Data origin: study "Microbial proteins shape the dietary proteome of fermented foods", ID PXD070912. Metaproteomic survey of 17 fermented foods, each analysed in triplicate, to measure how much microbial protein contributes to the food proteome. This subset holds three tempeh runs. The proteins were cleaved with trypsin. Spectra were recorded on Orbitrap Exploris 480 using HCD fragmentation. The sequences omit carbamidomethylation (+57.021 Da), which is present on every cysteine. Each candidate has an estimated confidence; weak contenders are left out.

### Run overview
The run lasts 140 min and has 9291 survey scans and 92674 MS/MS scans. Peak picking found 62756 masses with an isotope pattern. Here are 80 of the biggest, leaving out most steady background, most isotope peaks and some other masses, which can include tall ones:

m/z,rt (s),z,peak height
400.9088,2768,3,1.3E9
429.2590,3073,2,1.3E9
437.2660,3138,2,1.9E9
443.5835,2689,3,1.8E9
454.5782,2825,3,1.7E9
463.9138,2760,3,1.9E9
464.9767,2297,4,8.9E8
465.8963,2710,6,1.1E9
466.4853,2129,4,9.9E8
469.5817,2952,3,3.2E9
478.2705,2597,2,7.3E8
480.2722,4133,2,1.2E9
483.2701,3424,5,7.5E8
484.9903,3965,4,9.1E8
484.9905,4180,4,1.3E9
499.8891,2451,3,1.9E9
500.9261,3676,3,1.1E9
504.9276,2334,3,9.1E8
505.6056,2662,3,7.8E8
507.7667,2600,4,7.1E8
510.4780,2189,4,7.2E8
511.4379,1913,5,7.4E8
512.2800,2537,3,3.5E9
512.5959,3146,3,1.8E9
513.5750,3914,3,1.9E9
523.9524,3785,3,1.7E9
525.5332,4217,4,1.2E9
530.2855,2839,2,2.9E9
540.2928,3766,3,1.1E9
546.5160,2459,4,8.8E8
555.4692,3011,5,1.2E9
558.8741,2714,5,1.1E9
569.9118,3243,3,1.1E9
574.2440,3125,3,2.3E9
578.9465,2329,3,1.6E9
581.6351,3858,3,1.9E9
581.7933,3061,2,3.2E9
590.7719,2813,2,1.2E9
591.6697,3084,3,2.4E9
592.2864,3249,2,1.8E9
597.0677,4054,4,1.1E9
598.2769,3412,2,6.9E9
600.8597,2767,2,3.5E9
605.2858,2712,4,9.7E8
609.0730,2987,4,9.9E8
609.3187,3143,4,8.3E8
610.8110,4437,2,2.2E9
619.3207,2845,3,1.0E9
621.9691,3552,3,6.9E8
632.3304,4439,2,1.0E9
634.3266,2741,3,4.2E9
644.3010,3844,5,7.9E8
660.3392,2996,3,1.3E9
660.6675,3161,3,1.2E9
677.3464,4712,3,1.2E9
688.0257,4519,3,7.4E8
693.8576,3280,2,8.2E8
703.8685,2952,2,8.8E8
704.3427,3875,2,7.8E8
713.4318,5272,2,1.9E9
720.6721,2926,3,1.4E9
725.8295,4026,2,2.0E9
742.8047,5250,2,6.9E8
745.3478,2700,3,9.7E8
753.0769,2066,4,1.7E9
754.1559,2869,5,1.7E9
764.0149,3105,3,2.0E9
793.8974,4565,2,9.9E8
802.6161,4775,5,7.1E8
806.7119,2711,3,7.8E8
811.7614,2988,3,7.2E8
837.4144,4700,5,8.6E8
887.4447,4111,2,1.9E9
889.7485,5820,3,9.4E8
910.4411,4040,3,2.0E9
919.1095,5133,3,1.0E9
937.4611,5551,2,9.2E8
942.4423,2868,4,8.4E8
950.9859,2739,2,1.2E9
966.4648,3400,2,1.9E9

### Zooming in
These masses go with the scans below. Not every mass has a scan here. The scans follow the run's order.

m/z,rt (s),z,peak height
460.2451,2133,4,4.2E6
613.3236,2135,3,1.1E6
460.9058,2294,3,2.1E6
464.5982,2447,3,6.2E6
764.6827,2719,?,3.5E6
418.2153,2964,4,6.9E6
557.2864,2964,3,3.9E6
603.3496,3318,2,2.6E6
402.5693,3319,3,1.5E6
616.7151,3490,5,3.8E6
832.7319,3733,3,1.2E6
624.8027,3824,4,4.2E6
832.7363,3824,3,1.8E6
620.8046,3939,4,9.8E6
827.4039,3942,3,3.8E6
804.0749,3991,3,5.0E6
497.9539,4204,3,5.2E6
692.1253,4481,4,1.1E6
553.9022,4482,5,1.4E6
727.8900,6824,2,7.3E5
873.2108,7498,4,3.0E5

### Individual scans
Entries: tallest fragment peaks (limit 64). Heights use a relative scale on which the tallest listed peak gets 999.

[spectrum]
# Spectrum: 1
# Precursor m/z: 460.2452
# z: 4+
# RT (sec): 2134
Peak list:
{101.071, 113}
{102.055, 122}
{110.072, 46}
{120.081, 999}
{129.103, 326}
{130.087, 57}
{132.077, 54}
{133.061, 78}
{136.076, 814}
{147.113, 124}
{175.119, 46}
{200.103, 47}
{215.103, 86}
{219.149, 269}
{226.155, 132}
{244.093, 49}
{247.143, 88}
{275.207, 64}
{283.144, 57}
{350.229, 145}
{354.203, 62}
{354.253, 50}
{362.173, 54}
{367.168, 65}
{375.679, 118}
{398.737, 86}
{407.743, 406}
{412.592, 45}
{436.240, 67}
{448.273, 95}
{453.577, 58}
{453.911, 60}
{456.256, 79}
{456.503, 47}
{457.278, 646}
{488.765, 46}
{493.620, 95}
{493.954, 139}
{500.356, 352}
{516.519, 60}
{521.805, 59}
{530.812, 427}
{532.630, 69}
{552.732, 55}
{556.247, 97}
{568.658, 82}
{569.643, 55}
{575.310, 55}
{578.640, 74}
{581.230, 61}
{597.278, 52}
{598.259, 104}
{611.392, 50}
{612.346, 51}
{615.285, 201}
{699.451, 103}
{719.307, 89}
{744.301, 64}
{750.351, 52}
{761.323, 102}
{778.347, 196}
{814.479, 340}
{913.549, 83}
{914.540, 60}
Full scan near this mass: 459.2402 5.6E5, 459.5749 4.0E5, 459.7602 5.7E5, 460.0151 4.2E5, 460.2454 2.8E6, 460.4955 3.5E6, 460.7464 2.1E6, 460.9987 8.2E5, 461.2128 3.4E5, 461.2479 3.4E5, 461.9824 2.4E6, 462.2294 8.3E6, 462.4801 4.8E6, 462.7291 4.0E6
What each peak is:
y1 +K 147.113
y2 +K 275.207
y4 +PK 500.356
y6 +AQ 699.451
y6^2 350.229
y7 +D 814.479
y7^2 407.743
y8 +V 913.549
y8^2 457.278
y9^2 +F 530.812
y10^2 +Y 612.346
y14^3 575.310
b5 615.285
b6 +Y 778.347
y1-H2O 129.103
y1-NH3 130.087
y5-NH3 611.392
y7-H2O^2 398.737
y8-H2O^2 448.273
y9-H2O^2 521.805
b5-H2O 597.278
b5-NH3 598.259
b6-NH3 761.323
a6 750.351
internal-AQ 200.103
internal-VD 215.103
internal-FV-CO 219.149
internal-PK 226.155
internal-FV 247.143
internal-PKK 354.253
internal-FVD 362.173
Q immonium 101.071
E immonium 102.055
F immonium 120.081
Y immonium 136.076
Peptide: NQRESYFVDAQPKKK (firm, 99%)

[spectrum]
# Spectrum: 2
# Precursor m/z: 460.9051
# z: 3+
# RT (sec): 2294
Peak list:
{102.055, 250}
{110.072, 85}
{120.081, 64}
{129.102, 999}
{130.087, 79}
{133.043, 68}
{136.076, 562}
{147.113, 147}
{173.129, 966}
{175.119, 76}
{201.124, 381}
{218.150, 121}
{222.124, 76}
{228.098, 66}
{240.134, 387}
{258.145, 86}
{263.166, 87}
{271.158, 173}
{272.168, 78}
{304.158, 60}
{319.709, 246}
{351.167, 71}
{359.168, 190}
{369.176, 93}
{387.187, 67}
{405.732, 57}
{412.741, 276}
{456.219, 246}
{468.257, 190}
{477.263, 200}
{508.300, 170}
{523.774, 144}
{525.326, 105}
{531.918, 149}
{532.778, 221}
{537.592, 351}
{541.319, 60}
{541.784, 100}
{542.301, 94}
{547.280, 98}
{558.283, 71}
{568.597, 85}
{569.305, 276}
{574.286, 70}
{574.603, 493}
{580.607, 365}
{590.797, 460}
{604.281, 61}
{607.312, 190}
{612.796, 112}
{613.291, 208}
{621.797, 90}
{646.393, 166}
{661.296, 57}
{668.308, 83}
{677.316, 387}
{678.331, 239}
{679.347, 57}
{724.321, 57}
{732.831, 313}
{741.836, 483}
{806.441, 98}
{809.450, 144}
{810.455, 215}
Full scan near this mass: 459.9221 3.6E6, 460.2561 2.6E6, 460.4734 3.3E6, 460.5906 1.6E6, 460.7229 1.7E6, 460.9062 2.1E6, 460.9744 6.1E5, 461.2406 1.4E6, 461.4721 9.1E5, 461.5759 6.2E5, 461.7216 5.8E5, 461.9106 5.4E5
What each peak is:
y1 +K 147.113
y2 +A 218.150
y5 +PYE 607.312
y5^2 304.158
y7 +KA 806.441
y10^2 +SAE 547.280
y11^2 +S 590.797
b2 +SL 201.124
y1-H2O 129.102
y1-NH3 130.087
a2 173.129
E immonium 102.055
Y immonium 136.076
Peptide: SLSSAEKAPYEAK (firm, 99%)
Another precursor seems to contribute: SRDPIYSNKLGK, charge 3, m/z 459.92; its peaks: b3 359.168, b4 456.219, b5 569.305, y6 646.393, y7 809.450

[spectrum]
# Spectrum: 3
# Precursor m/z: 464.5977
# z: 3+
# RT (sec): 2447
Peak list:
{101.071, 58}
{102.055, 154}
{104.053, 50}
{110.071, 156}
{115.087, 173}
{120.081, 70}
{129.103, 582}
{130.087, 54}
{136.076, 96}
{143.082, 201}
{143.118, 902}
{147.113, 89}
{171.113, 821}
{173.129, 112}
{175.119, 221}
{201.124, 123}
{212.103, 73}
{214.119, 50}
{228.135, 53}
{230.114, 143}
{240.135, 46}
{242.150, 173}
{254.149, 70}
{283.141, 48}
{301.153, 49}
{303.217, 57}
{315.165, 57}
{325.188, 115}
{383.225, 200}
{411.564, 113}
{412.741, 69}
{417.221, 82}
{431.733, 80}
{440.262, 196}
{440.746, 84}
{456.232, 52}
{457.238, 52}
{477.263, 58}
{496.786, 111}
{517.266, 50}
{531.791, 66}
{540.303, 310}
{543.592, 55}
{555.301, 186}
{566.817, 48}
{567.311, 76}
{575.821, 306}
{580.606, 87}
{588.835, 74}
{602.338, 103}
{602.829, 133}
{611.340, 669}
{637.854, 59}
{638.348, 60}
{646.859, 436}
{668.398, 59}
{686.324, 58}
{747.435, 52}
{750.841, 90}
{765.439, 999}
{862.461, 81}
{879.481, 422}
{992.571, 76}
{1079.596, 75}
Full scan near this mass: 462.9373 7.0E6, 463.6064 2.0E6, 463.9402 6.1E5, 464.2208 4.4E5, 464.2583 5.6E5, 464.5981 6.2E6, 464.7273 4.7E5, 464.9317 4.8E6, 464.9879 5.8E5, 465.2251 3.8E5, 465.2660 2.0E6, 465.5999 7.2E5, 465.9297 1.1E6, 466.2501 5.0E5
What each peak is:
y1 +R 175.119
y2 +K 303.217
y4 +DH 555.301
y6 +PI 765.439
y6^2 383.225
y7 +N 879.481
y8 +L 992.571
y8^2 496.786
y9 +S 1079.596
y9^2 540.303
y10^2 +A 575.821
y11^2 +A 611.340
y12^2 +A 646.859
b2 +VA 171.113
b3 +A 242.150
y6-H2O 747.435
y7-NH3 862.461
y7-NH3^2 431.733
y9-NH3^2 531.791
y10-H2O^2 566.817
y10-NH3^2 567.311
y11-H2O^2 602.338
y11-NH3^2 602.829
y12-H2O^2 637.854
y12-NH3^2 638.348
a2 143.118
internal-AA-CO 115.087
internal-AA 143.082
internal-SL-CO 173.129
internal-SL 201.124
internal-NP 212.103
internal-AAA 214.119
internal-LN 228.135
internal-AAS 230.114
internal-AAAS 301.153
internal-SLN 315.165
internal-LNP 325.188
H immonium 110.071
Peptide: VAAASLNPIDHKR (firm, 99%)

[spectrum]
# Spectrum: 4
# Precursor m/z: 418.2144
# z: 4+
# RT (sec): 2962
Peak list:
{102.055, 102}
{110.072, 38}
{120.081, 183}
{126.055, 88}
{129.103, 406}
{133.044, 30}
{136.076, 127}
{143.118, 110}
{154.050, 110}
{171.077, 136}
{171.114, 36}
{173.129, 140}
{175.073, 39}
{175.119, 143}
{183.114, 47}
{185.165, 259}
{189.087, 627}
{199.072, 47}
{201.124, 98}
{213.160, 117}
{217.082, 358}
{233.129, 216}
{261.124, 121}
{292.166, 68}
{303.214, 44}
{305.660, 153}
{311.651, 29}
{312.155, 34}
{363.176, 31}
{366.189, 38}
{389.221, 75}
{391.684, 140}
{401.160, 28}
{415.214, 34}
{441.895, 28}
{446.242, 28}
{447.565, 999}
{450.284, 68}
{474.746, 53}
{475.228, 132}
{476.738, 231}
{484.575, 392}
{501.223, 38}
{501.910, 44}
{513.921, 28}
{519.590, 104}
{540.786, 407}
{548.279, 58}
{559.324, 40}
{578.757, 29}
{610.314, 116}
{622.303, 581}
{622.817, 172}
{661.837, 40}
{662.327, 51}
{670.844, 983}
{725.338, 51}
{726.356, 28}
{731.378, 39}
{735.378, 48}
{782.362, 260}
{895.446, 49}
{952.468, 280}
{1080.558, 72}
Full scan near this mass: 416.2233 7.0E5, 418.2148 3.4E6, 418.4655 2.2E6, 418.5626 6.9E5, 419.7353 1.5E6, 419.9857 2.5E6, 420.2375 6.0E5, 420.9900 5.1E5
What each peak is:
y1 +R 175.119
y2 +K 303.214
y3 +F 450.284
y4 +C 610.314
y4^2 305.660
y5 +D 725.338
y5^2 363.176
y6 +G 782.362
y6^2 391.684
y7 +I 895.446
y8 +G 952.468
y8^2 476.738
y9 +K 1080.558
y9^2 540.786
y10^3 +Y 415.214
y11^2 +P 670.844
y11^3 447.565
y13^3 +SE 519.590
b2 +LS 201.124
y11-H2O^2 661.837
y11-NH3^2 662.327
y12-H2O^2 726.356
b2-H2O 183.114
b3-H2O 312.155
a2 173.129
internal-GI-CO 143.118
internal-GI 171.114
internal-SE-CO 189.087
internal-SE-H2O 199.072
internal-SE 217.082
internal-PY-CO 233.129
internal-PY 261.124
internal-YK 292.166
internal-PYK 389.221
internal-PYKG 446.242
internal-PYKGI 559.324
E immonium 102.055
F immonium 120.081
C(cam) immonium 133.044
Y immonium 136.076
Peptide: LSEPYKGIGDCFKR (firm, 99%)

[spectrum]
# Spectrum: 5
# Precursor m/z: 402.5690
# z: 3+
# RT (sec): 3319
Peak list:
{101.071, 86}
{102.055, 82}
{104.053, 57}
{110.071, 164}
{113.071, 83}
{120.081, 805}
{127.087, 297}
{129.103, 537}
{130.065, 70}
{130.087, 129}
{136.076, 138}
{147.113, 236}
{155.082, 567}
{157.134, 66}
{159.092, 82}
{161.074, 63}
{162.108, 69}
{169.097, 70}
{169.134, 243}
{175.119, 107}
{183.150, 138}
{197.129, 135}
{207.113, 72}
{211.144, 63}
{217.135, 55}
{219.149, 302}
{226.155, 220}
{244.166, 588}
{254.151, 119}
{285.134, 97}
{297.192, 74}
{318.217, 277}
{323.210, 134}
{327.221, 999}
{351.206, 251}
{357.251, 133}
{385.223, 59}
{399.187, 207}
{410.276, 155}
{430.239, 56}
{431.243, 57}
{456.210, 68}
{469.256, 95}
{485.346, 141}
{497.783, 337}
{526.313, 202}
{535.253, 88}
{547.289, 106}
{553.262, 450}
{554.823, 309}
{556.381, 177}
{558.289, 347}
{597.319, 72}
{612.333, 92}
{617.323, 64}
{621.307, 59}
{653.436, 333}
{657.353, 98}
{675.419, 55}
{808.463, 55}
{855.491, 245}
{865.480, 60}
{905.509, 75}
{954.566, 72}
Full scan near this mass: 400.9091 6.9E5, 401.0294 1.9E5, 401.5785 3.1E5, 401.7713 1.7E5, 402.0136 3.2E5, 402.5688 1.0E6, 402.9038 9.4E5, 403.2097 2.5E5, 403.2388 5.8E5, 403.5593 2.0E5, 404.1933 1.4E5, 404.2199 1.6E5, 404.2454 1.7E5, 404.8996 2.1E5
What each peak is:
y1 +K 147.113
y2 +P 244.166
y3 +L 357.251
y4 +K 485.346
y5 +A 556.381
y6 +P 653.436
y6^2 327.221
y8 +SD 855.491
y9 +V 954.566
y10^2 +P 526.313
y11^2 +G 554.823
b2 +PG 155.082
b4 +PV 351.206
b6 +SD 553.262
y1-H2O 129.103
y1-NH3 130.087
y2-H2O 226.155
b6-H2O 535.253
a2 127.087
a4 323.210
internal-PA 169.097
internal-PV-CO 169.134
internal-LP-CO 183.150
internal-PV 197.129
internal-LP 211.144
internal-GPV 254.151
internal-PAK 297.192
internal-PVSD 399.187
internal-PAKL 410.276
Peptide: PGPVSDPAKLPK (firm, 99%)

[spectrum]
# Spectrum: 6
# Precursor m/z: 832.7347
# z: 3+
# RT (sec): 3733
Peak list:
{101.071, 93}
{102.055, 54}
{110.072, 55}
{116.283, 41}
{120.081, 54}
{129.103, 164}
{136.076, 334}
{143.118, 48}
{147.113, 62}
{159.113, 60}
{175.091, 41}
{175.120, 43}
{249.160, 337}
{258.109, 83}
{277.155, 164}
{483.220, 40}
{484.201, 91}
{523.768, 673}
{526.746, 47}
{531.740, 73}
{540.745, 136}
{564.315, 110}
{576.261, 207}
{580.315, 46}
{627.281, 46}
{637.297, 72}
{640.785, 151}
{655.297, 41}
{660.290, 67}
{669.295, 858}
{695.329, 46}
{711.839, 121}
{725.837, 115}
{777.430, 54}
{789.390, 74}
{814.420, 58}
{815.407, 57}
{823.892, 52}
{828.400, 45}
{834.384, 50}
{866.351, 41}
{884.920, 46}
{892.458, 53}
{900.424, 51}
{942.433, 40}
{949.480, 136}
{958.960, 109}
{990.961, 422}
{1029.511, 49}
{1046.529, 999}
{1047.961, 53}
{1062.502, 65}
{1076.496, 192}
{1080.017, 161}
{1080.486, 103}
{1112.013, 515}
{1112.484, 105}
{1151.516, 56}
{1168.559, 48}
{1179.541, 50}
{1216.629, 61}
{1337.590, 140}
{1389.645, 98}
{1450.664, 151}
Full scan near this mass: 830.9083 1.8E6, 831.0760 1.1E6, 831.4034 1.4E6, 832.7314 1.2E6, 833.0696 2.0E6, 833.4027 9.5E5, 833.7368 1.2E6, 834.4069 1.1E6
What each peak is:
y1 +K 147.113
y5 564.315
y7 +NV 777.430
y8 +D 892.458
y9 +G 949.480
y10 +P 1046.529
y10^2 523.768
y11^2 +L 580.315
y12 +G 1216.629
b7 866.351
b10 +ALT 1151.516
b10^2 576.261
b11^2 +E 640.785
b12 +G 1337.590
b12^2 669.295
b13 +L 1450.664
b13^2 725.837
y1-H2O 129.103
y10-NH3 1029.511
b12-H2O^2 660.290
a2 159.113
internal-PGDNV 483.220
E immonium 102.055
H immonium 110.072
F immonium 120.081
Peptide: SVEM(ox)HHEALTEGLPGDNVGFNVK (speculative, 35%)

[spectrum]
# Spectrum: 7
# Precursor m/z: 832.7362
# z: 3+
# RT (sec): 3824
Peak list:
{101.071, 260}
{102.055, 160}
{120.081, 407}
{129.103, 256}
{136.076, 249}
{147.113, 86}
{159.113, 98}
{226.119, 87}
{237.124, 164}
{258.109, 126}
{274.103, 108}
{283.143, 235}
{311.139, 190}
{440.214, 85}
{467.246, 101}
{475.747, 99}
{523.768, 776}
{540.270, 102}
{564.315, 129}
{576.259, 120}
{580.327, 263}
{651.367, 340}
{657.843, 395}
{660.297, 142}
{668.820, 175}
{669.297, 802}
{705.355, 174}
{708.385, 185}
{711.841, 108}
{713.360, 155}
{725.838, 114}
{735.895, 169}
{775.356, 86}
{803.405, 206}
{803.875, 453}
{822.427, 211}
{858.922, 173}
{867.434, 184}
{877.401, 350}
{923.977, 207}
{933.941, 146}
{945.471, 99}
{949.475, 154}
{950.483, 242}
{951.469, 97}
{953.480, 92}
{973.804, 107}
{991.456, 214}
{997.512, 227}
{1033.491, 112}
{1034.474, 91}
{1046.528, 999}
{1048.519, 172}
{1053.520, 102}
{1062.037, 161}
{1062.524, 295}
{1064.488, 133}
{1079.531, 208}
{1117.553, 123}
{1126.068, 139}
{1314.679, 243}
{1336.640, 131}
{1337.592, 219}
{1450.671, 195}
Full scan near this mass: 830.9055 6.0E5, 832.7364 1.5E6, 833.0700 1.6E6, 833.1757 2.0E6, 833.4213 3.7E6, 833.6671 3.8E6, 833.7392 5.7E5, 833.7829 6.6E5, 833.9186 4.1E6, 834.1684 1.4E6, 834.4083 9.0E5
What each peak is:
y1 +K 147.113
y5 564.315
y9 949.475
y10 +P 1046.528
y10^2 523.768
b10^2 576.259
b12 +EG 1337.592
b12^2 669.297
b13 +L 1450.671
b13^2 725.838
y1-H2O 129.103
a2 159.113
E immonium 102.055
F immonium 120.081
Peptide: SVEM(ox)HHEALTEGLPGDNVGFNVK (speculative, 35%)

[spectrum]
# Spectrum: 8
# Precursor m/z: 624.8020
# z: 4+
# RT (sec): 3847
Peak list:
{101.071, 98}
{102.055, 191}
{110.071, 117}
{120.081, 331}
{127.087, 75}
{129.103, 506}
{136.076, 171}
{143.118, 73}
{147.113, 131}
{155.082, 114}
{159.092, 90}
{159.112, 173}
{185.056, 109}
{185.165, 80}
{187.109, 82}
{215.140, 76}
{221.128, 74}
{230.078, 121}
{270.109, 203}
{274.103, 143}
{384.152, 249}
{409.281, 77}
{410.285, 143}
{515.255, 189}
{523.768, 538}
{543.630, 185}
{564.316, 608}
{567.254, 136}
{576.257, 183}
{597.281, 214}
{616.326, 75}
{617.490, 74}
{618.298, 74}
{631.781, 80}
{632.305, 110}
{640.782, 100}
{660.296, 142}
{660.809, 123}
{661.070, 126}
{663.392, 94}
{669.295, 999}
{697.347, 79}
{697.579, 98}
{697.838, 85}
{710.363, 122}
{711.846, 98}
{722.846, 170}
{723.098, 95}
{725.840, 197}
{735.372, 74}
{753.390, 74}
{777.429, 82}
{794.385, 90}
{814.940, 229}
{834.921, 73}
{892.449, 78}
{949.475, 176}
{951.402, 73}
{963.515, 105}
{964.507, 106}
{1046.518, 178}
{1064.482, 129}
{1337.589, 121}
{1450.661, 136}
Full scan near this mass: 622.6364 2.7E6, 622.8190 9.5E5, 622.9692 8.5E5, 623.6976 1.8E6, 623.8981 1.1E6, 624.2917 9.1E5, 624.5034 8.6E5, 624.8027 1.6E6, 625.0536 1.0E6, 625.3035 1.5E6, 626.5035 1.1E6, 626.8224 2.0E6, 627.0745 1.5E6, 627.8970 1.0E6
What each peak is:
y1 +K 147.113
y5 564.316
y6 +V 663.392
y7 +N 777.429
y8 +D 892.449
y9 +G 949.475
y10 +P 1046.518
y10^2 523.768
b2 +SV 187.109
b10^2 576.257
b11^2 +E 640.782
b12 +G 1337.589
b12^2 669.295
b13 +L 1450.661
b13^2 725.840
y1-H2O 129.103
y10-NH3^2 515.255
b10-H2O^2 567.254
b11-H2O^2 631.781
b12-H2O^2 660.296
a2 159.112
internal-PG-CO 127.087
internal-PG 155.082
internal-LT 215.140
internal-DN 230.078
internal-PGD 270.109
internal-PGDN 384.152
E immonium 102.055
H immonium 110.071
F immonium 120.081
Peptide: SVEM(ox)HHEALTEGLPGDNVGFNVK (fair, 65%)

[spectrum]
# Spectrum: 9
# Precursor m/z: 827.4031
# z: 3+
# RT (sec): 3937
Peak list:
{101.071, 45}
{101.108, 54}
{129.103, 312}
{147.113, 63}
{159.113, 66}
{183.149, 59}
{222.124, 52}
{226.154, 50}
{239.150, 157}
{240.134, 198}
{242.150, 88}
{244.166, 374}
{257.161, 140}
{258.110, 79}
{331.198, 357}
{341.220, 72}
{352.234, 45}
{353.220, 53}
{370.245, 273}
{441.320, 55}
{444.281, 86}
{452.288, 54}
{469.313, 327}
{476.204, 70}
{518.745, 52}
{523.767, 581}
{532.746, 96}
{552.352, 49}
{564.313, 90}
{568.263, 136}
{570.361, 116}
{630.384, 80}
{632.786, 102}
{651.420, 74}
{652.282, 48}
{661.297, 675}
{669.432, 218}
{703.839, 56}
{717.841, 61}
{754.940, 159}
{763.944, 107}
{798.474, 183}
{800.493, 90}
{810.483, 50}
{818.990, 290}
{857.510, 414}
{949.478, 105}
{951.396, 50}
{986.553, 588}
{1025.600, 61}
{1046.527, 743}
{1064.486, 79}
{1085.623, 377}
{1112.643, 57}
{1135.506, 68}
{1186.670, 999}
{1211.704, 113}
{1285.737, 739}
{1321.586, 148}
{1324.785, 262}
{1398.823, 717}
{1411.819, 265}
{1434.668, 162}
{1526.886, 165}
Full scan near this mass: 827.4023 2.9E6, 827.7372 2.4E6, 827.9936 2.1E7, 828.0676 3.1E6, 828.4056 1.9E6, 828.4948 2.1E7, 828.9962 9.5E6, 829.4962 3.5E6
What each peak is:
y1 +K 147.113
y5 564.313
y9 949.478
y10 +P 1046.527
y10^2 523.767
b10^2 568.263
b11^2 +E 632.786
b12 +G 1321.586
b12^2 661.297
b13 +L 1434.668
b13^2 717.841
y1-H2O 129.103
a2 159.113
K immonium 101.108
Peptide: SVEMHHEALTEGLPGDNVGFNVK (tentative, 40%)

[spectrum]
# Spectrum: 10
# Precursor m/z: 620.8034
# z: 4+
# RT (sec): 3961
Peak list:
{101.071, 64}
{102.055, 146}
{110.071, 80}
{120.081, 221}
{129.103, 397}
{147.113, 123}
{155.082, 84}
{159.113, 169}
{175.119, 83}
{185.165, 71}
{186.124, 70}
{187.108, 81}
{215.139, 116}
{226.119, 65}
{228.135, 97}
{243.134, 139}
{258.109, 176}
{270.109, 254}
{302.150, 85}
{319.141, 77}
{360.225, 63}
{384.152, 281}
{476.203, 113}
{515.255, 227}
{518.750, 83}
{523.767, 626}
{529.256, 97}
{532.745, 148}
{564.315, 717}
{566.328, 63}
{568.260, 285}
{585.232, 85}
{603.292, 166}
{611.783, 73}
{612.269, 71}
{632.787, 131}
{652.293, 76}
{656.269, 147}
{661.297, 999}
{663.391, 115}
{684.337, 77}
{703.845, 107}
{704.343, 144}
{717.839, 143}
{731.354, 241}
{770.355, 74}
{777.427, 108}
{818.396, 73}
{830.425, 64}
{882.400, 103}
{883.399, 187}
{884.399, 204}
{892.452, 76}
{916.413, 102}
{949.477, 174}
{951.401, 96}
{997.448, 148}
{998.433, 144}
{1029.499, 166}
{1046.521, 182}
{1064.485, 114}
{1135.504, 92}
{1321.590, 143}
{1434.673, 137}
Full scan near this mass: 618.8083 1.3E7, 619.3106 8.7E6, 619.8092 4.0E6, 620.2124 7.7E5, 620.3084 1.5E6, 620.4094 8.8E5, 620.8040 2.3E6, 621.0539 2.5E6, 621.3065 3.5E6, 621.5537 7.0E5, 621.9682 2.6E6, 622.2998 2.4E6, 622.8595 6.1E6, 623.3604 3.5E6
What each peak is:
y1 +K 147.113
y3 +NV 360.225
y5 +GF 564.315
y6 +V 663.391
y7 +N 777.427
y8 +D 892.452
y9 +G 949.477
y10 +P 1046.521
y10^2 523.767
b2 +SV 187.108
b10^2 568.260
b11^2 +E 632.787
b12 +G 1321.590
b12^2 661.297
b13 +L 1434.673
b13^2 717.839
y1-H2O 129.103
y10-NH3 1029.499
y10-NH3^2 515.255
b12-H2O^2 652.293
a2 159.113
internal-PG 155.082
internal-LT 215.139
internal-PGD 270.109
internal-GFN 319.141
internal-PGDN 384.152
E immonium 102.055
H immonium 110.071
F immonium 120.081
Peptide: SVEMHHEALTEGLPGDNVGFNVK (fair, 75%)

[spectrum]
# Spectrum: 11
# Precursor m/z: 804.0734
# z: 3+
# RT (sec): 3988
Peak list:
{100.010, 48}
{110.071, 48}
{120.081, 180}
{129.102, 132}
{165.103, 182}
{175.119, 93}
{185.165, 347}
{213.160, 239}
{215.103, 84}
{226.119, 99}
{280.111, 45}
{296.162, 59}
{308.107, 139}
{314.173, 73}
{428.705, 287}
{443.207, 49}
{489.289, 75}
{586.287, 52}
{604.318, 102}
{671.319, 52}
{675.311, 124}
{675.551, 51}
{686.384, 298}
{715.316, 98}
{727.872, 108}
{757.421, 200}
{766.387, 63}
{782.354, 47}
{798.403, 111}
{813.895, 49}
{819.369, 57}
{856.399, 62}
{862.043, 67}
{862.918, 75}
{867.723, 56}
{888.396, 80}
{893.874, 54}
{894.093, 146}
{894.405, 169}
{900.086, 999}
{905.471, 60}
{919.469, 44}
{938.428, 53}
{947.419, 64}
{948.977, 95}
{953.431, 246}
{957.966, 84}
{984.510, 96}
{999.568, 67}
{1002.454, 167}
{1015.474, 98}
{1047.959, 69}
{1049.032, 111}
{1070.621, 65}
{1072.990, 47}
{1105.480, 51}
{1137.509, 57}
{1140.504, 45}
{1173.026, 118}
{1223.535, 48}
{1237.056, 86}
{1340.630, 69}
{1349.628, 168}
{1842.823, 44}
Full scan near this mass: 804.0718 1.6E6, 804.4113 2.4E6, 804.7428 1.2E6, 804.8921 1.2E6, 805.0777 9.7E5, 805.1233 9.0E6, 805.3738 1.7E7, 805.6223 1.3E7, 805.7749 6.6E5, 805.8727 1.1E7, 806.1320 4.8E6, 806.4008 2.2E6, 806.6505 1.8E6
What each peak is:
y1 +R 175.119
y6 686.384
y7 +A 757.421
y9 +NK 999.568
y17^2 905.471
y18^2 +S 948.977
y19^2 +A 984.510
y20^2 +E 1049.032
b2 +(ac)-AT 215.103
b3 +V 314.173
b4 +E 443.207
b9 938.428
b11 +MA 1140.504
b13 +TV 1340.630
b17^2 862.918
b3-H2O 296.162
b12-H2O 1223.535
prec-NH3^3 798.403
H immonium 110.071
Peptide: (ac)-ATVEASHEAMATVANKAPITAER (firm, 99%)

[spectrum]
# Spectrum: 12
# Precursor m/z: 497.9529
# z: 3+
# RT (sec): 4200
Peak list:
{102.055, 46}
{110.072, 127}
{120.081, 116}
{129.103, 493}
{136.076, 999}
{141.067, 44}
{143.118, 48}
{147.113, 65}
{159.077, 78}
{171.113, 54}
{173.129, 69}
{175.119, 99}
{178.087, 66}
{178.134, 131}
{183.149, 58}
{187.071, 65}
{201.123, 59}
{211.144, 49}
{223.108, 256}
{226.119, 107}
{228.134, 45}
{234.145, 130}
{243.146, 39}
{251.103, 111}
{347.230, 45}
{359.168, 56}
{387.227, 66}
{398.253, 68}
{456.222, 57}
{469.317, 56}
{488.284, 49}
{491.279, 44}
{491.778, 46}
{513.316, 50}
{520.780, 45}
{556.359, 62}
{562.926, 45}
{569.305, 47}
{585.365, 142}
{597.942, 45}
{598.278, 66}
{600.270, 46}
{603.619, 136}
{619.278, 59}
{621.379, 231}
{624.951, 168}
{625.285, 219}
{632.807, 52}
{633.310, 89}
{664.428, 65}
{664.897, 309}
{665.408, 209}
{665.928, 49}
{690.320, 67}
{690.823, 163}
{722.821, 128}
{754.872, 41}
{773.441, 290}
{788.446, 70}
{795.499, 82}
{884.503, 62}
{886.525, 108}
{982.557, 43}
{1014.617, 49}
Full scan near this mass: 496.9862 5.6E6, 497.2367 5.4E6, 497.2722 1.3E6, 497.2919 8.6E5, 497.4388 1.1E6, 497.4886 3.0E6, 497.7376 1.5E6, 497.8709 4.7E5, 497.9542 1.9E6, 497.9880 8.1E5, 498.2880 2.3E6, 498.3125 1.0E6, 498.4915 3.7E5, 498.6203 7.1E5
What each peak is:
y1 +K 147.113
y2 +S 234.145
y3 +I 347.230
y7 773.441
y7^2 387.227
y8 +L 886.525
y9 +K 1014.617
y12^2 +GGI 621.379
y13^2 +S 664.897
b2 +YS 251.103
y1-H2O 129.103
a2 223.108
internal-GGI 228.134
Y immonium 136.076
Peptide: YSGGIKLPTDIISK (firm, 99%)

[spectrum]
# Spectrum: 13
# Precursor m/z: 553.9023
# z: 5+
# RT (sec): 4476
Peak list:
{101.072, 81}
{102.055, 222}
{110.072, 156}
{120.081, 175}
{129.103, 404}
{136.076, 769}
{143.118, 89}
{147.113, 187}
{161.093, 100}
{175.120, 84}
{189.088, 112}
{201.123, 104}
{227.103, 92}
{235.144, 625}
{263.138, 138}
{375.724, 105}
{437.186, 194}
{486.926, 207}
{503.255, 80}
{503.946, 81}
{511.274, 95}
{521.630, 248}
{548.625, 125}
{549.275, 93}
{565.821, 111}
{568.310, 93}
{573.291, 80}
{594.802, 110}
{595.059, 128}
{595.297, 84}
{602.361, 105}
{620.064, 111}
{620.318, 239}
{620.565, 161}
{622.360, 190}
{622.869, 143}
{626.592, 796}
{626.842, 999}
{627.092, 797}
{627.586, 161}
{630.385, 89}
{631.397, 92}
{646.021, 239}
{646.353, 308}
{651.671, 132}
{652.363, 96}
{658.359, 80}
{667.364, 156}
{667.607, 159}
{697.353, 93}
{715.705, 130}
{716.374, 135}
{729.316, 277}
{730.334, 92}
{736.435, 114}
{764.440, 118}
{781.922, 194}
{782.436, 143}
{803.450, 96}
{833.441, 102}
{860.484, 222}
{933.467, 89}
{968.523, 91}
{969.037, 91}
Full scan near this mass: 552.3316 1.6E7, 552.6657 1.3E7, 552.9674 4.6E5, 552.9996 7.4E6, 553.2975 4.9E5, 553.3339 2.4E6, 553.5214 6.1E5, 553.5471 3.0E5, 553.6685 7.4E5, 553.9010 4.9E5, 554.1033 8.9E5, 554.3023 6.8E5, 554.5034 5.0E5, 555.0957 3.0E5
What each peak is:
y1 +K 147.113
y7 803.450
y8 +G 860.484
y14^3 503.946
y18^2 968.523
y18^3 646.021
b2 +VY 263.138
b12^2 697.353
y1-H2O 129.103
b11-NH3^2 620.318
a2 235.144
internal-PENKV 568.310
E immonium 102.055
H immonium 110.072
Y immonium 136.076
y18^3 13C 646.353
Peptide: VYPENKVPSLEHN(deam)GKVLGESLDLVK (tentative, 60%)

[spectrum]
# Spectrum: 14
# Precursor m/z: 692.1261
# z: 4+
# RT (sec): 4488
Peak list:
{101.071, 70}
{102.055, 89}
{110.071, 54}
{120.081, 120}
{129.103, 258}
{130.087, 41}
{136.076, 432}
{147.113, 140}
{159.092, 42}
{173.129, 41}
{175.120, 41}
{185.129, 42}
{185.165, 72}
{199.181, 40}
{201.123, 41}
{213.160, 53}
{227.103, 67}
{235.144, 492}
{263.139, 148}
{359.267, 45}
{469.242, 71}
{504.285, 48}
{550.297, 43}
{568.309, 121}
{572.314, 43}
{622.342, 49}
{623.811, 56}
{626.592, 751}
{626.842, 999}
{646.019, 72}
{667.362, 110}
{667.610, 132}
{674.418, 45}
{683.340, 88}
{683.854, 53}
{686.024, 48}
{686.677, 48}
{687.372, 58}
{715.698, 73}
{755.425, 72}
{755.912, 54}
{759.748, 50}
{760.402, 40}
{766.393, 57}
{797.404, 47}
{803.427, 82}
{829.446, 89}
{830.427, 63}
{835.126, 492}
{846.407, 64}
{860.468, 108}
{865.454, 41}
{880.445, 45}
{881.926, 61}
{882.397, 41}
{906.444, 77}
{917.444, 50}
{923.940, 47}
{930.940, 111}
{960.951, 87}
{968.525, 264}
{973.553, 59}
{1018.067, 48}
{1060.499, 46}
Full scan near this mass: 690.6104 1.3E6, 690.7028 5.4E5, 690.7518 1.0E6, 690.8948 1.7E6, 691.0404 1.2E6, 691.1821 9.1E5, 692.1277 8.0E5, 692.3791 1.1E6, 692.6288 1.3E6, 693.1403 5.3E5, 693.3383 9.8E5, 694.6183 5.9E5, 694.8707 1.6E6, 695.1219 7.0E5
What each peak is:
y1 +K 147.113
y3 +LV 359.267
y6 +SLD 674.418
y8 +GE 860.468
y9 +L 973.553
y14^2 755.425
y18^2 968.525
y18^3 646.019
y19^2 +V 1018.067
y21^3 +NK 759.748
y23^3 +PE 835.126
y23^4 626.592
y24^4 +Y 667.362
b2 +VY 263.139
b7 830.427
y1-H2O 129.103
y1-NH3 130.087
a2 235.144
internal-PENK 469.242
internal-PENKV 568.309
E immonium 102.055
H immonium 110.071
Y immonium 136.076
y23^4 13C 626.842
y24^4 13C 667.610
Peptide: VYPENKVPSLEHN(deam)GKVLGESLDLVK (fair, 80%)

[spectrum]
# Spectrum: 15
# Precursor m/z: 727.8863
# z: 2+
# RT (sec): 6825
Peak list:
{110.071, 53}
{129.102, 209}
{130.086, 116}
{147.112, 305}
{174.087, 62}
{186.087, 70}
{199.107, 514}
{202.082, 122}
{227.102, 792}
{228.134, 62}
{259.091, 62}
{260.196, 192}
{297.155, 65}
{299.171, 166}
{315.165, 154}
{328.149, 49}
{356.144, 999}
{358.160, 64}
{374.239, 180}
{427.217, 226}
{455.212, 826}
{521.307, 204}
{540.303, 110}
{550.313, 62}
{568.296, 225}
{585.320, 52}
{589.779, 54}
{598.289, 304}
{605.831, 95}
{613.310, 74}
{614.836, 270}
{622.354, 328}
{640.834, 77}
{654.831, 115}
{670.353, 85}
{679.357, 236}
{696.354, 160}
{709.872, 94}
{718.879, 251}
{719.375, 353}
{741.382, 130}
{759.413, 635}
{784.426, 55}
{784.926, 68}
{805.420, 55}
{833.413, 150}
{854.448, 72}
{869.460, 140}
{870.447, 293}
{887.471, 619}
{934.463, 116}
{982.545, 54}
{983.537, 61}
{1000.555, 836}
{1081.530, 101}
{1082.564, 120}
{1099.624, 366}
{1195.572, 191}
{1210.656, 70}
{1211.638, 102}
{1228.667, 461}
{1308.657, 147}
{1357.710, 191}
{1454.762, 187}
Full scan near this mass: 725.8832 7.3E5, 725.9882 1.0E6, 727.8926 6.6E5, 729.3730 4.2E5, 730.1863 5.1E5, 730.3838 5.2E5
What each peak is:
y1 +K 147.112
y2 +L 260.196
y3 +N 374.239
y4 +F 521.307
y5 +T 622.354
y6 +H 759.413
y7 +Q 887.471
y8 +I 1000.555
y9 +V 1099.624
y9^2 550.313
y10 +E 1228.667
y10^2 614.836
y11 +E 1357.710
y11^2 679.357
b2 +PE 227.102
b3 +E 356.144
b4 +V 455.212
b5 +I 568.296
b6 +Q 696.354
b7 +H 833.413
b8 +T 934.463
b9 +F 1081.530
b10 +N 1195.572
b10^2 598.289
b11 +L 1308.657
b11^2 654.831
y1-H2O 129.102
y1-NH3 130.086
y7-H2O 869.460
y7-NH3 870.447
y8-H2O 982.545
y8-NH3 983.537
y10-H2O 1210.656
y10-NH3 1211.638
y10-H2O^2 605.831
y11-H2O^2 670.353
b10-NH3^2 589.779
a2 199.107
a3 328.149
a4 427.217
a5 540.303
a7 805.420
prec-H2O^2 718.879
prec-NH3^2 719.375
prec 1454.762
internal-NL 228.134
internal-EE 259.091
internal-EEV 358.160
H immonium 110.071
Peptide: PEEVIQHTFNLK (firm, 99%)

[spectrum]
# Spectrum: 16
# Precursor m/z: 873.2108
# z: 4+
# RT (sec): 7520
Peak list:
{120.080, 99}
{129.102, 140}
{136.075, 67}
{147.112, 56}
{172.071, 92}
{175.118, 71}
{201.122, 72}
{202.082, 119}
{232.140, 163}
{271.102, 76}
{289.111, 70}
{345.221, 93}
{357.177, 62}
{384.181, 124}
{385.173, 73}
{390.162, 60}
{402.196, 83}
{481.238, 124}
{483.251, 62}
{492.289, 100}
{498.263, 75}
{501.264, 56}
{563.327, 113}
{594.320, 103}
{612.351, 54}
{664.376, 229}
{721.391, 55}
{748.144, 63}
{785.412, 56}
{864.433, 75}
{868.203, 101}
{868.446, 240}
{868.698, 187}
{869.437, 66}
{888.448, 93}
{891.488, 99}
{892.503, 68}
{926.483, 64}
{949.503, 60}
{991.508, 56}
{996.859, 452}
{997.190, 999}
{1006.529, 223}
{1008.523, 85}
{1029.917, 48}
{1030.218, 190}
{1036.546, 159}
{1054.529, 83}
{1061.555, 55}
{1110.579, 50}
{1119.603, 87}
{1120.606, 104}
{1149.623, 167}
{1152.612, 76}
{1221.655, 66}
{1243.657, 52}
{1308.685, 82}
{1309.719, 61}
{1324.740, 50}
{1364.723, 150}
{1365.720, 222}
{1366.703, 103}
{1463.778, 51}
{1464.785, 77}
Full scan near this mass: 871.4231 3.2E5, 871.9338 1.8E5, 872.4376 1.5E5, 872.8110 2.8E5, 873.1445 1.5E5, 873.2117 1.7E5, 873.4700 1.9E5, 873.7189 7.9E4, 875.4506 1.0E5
What each peak is:
y1 +K 147.112
y22^2 1243.657
y24^2 +EL 1364.723
y26^3 +PY 996.859
b2 +SN 202.082
b3 +S 289.111
b4 +L 402.196
b5 +V 501.264
y1-H2O 129.102
b3-H2O 271.102
b4-H2O 384.181
b4-NH3 385.173
b5-H2O 483.251
prec-H2O^4 868.446
prec-NH3^4 868.698
internal-VADA 357.177
internal-PYE 390.162
F immonium 120.080
Y immonium 136.075
y26^3 13C 997.190
Peptide: SNSLVPYELHEVADAKAEVIDDFAKFNLLLK via the M+1 peak (speculative, 35%); else SNSLVPYELHEVADAKAEVIDDFAKFN(deam)LLLK (speculative, 15%)
The extra dalton could be deamidation or an isotope peak.

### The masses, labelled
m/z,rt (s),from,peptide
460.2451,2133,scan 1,NQRESYFVDAQPKKK
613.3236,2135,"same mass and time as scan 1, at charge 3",NQRESYFVDAQPKKK
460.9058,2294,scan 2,SLSSAEKAPYEAK
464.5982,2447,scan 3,VAAASLNPIDHKR
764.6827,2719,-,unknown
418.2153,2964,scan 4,LSEPYKGIGDCFKR
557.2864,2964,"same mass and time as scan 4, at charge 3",LSEPYKGIGDCFKR
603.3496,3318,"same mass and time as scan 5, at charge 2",PGPVSDPAKLPK
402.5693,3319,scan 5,PGPVSDPAKLPK
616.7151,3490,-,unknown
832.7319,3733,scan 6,SVEM(ox)HHEALTEGLPGDNVGFNVK (only a guess)
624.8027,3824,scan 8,SVEM(ox)HHEALTEGLPGDNVGFNVK (uncertain)
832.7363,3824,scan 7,SVEM(ox)HHEALTEGLPGDNVGFNVK (only a guess)
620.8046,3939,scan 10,SVEMHHEALTEGLPGDNVGFNVK (uncertain)
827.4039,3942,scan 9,SVEMHHEALTEGLPGDNVGFNVK (only a guess)
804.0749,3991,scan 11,(ac)-ATVEASHEAMATVANKAPITAER
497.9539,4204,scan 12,YSGGIKLPTDIISK
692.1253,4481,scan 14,VYPENKVPSLEHN(deam)GKVLGESLDLVK (uncertain)
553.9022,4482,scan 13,VYPENKVPSLEHN(deam)GKVLGESLDLVK (uncertain)
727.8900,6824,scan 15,PEEVIQHTFNLK
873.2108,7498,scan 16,SNSLVPYELHEVADAKAEVIDDFAKFNLLLK via the M+1 peak (only a guess)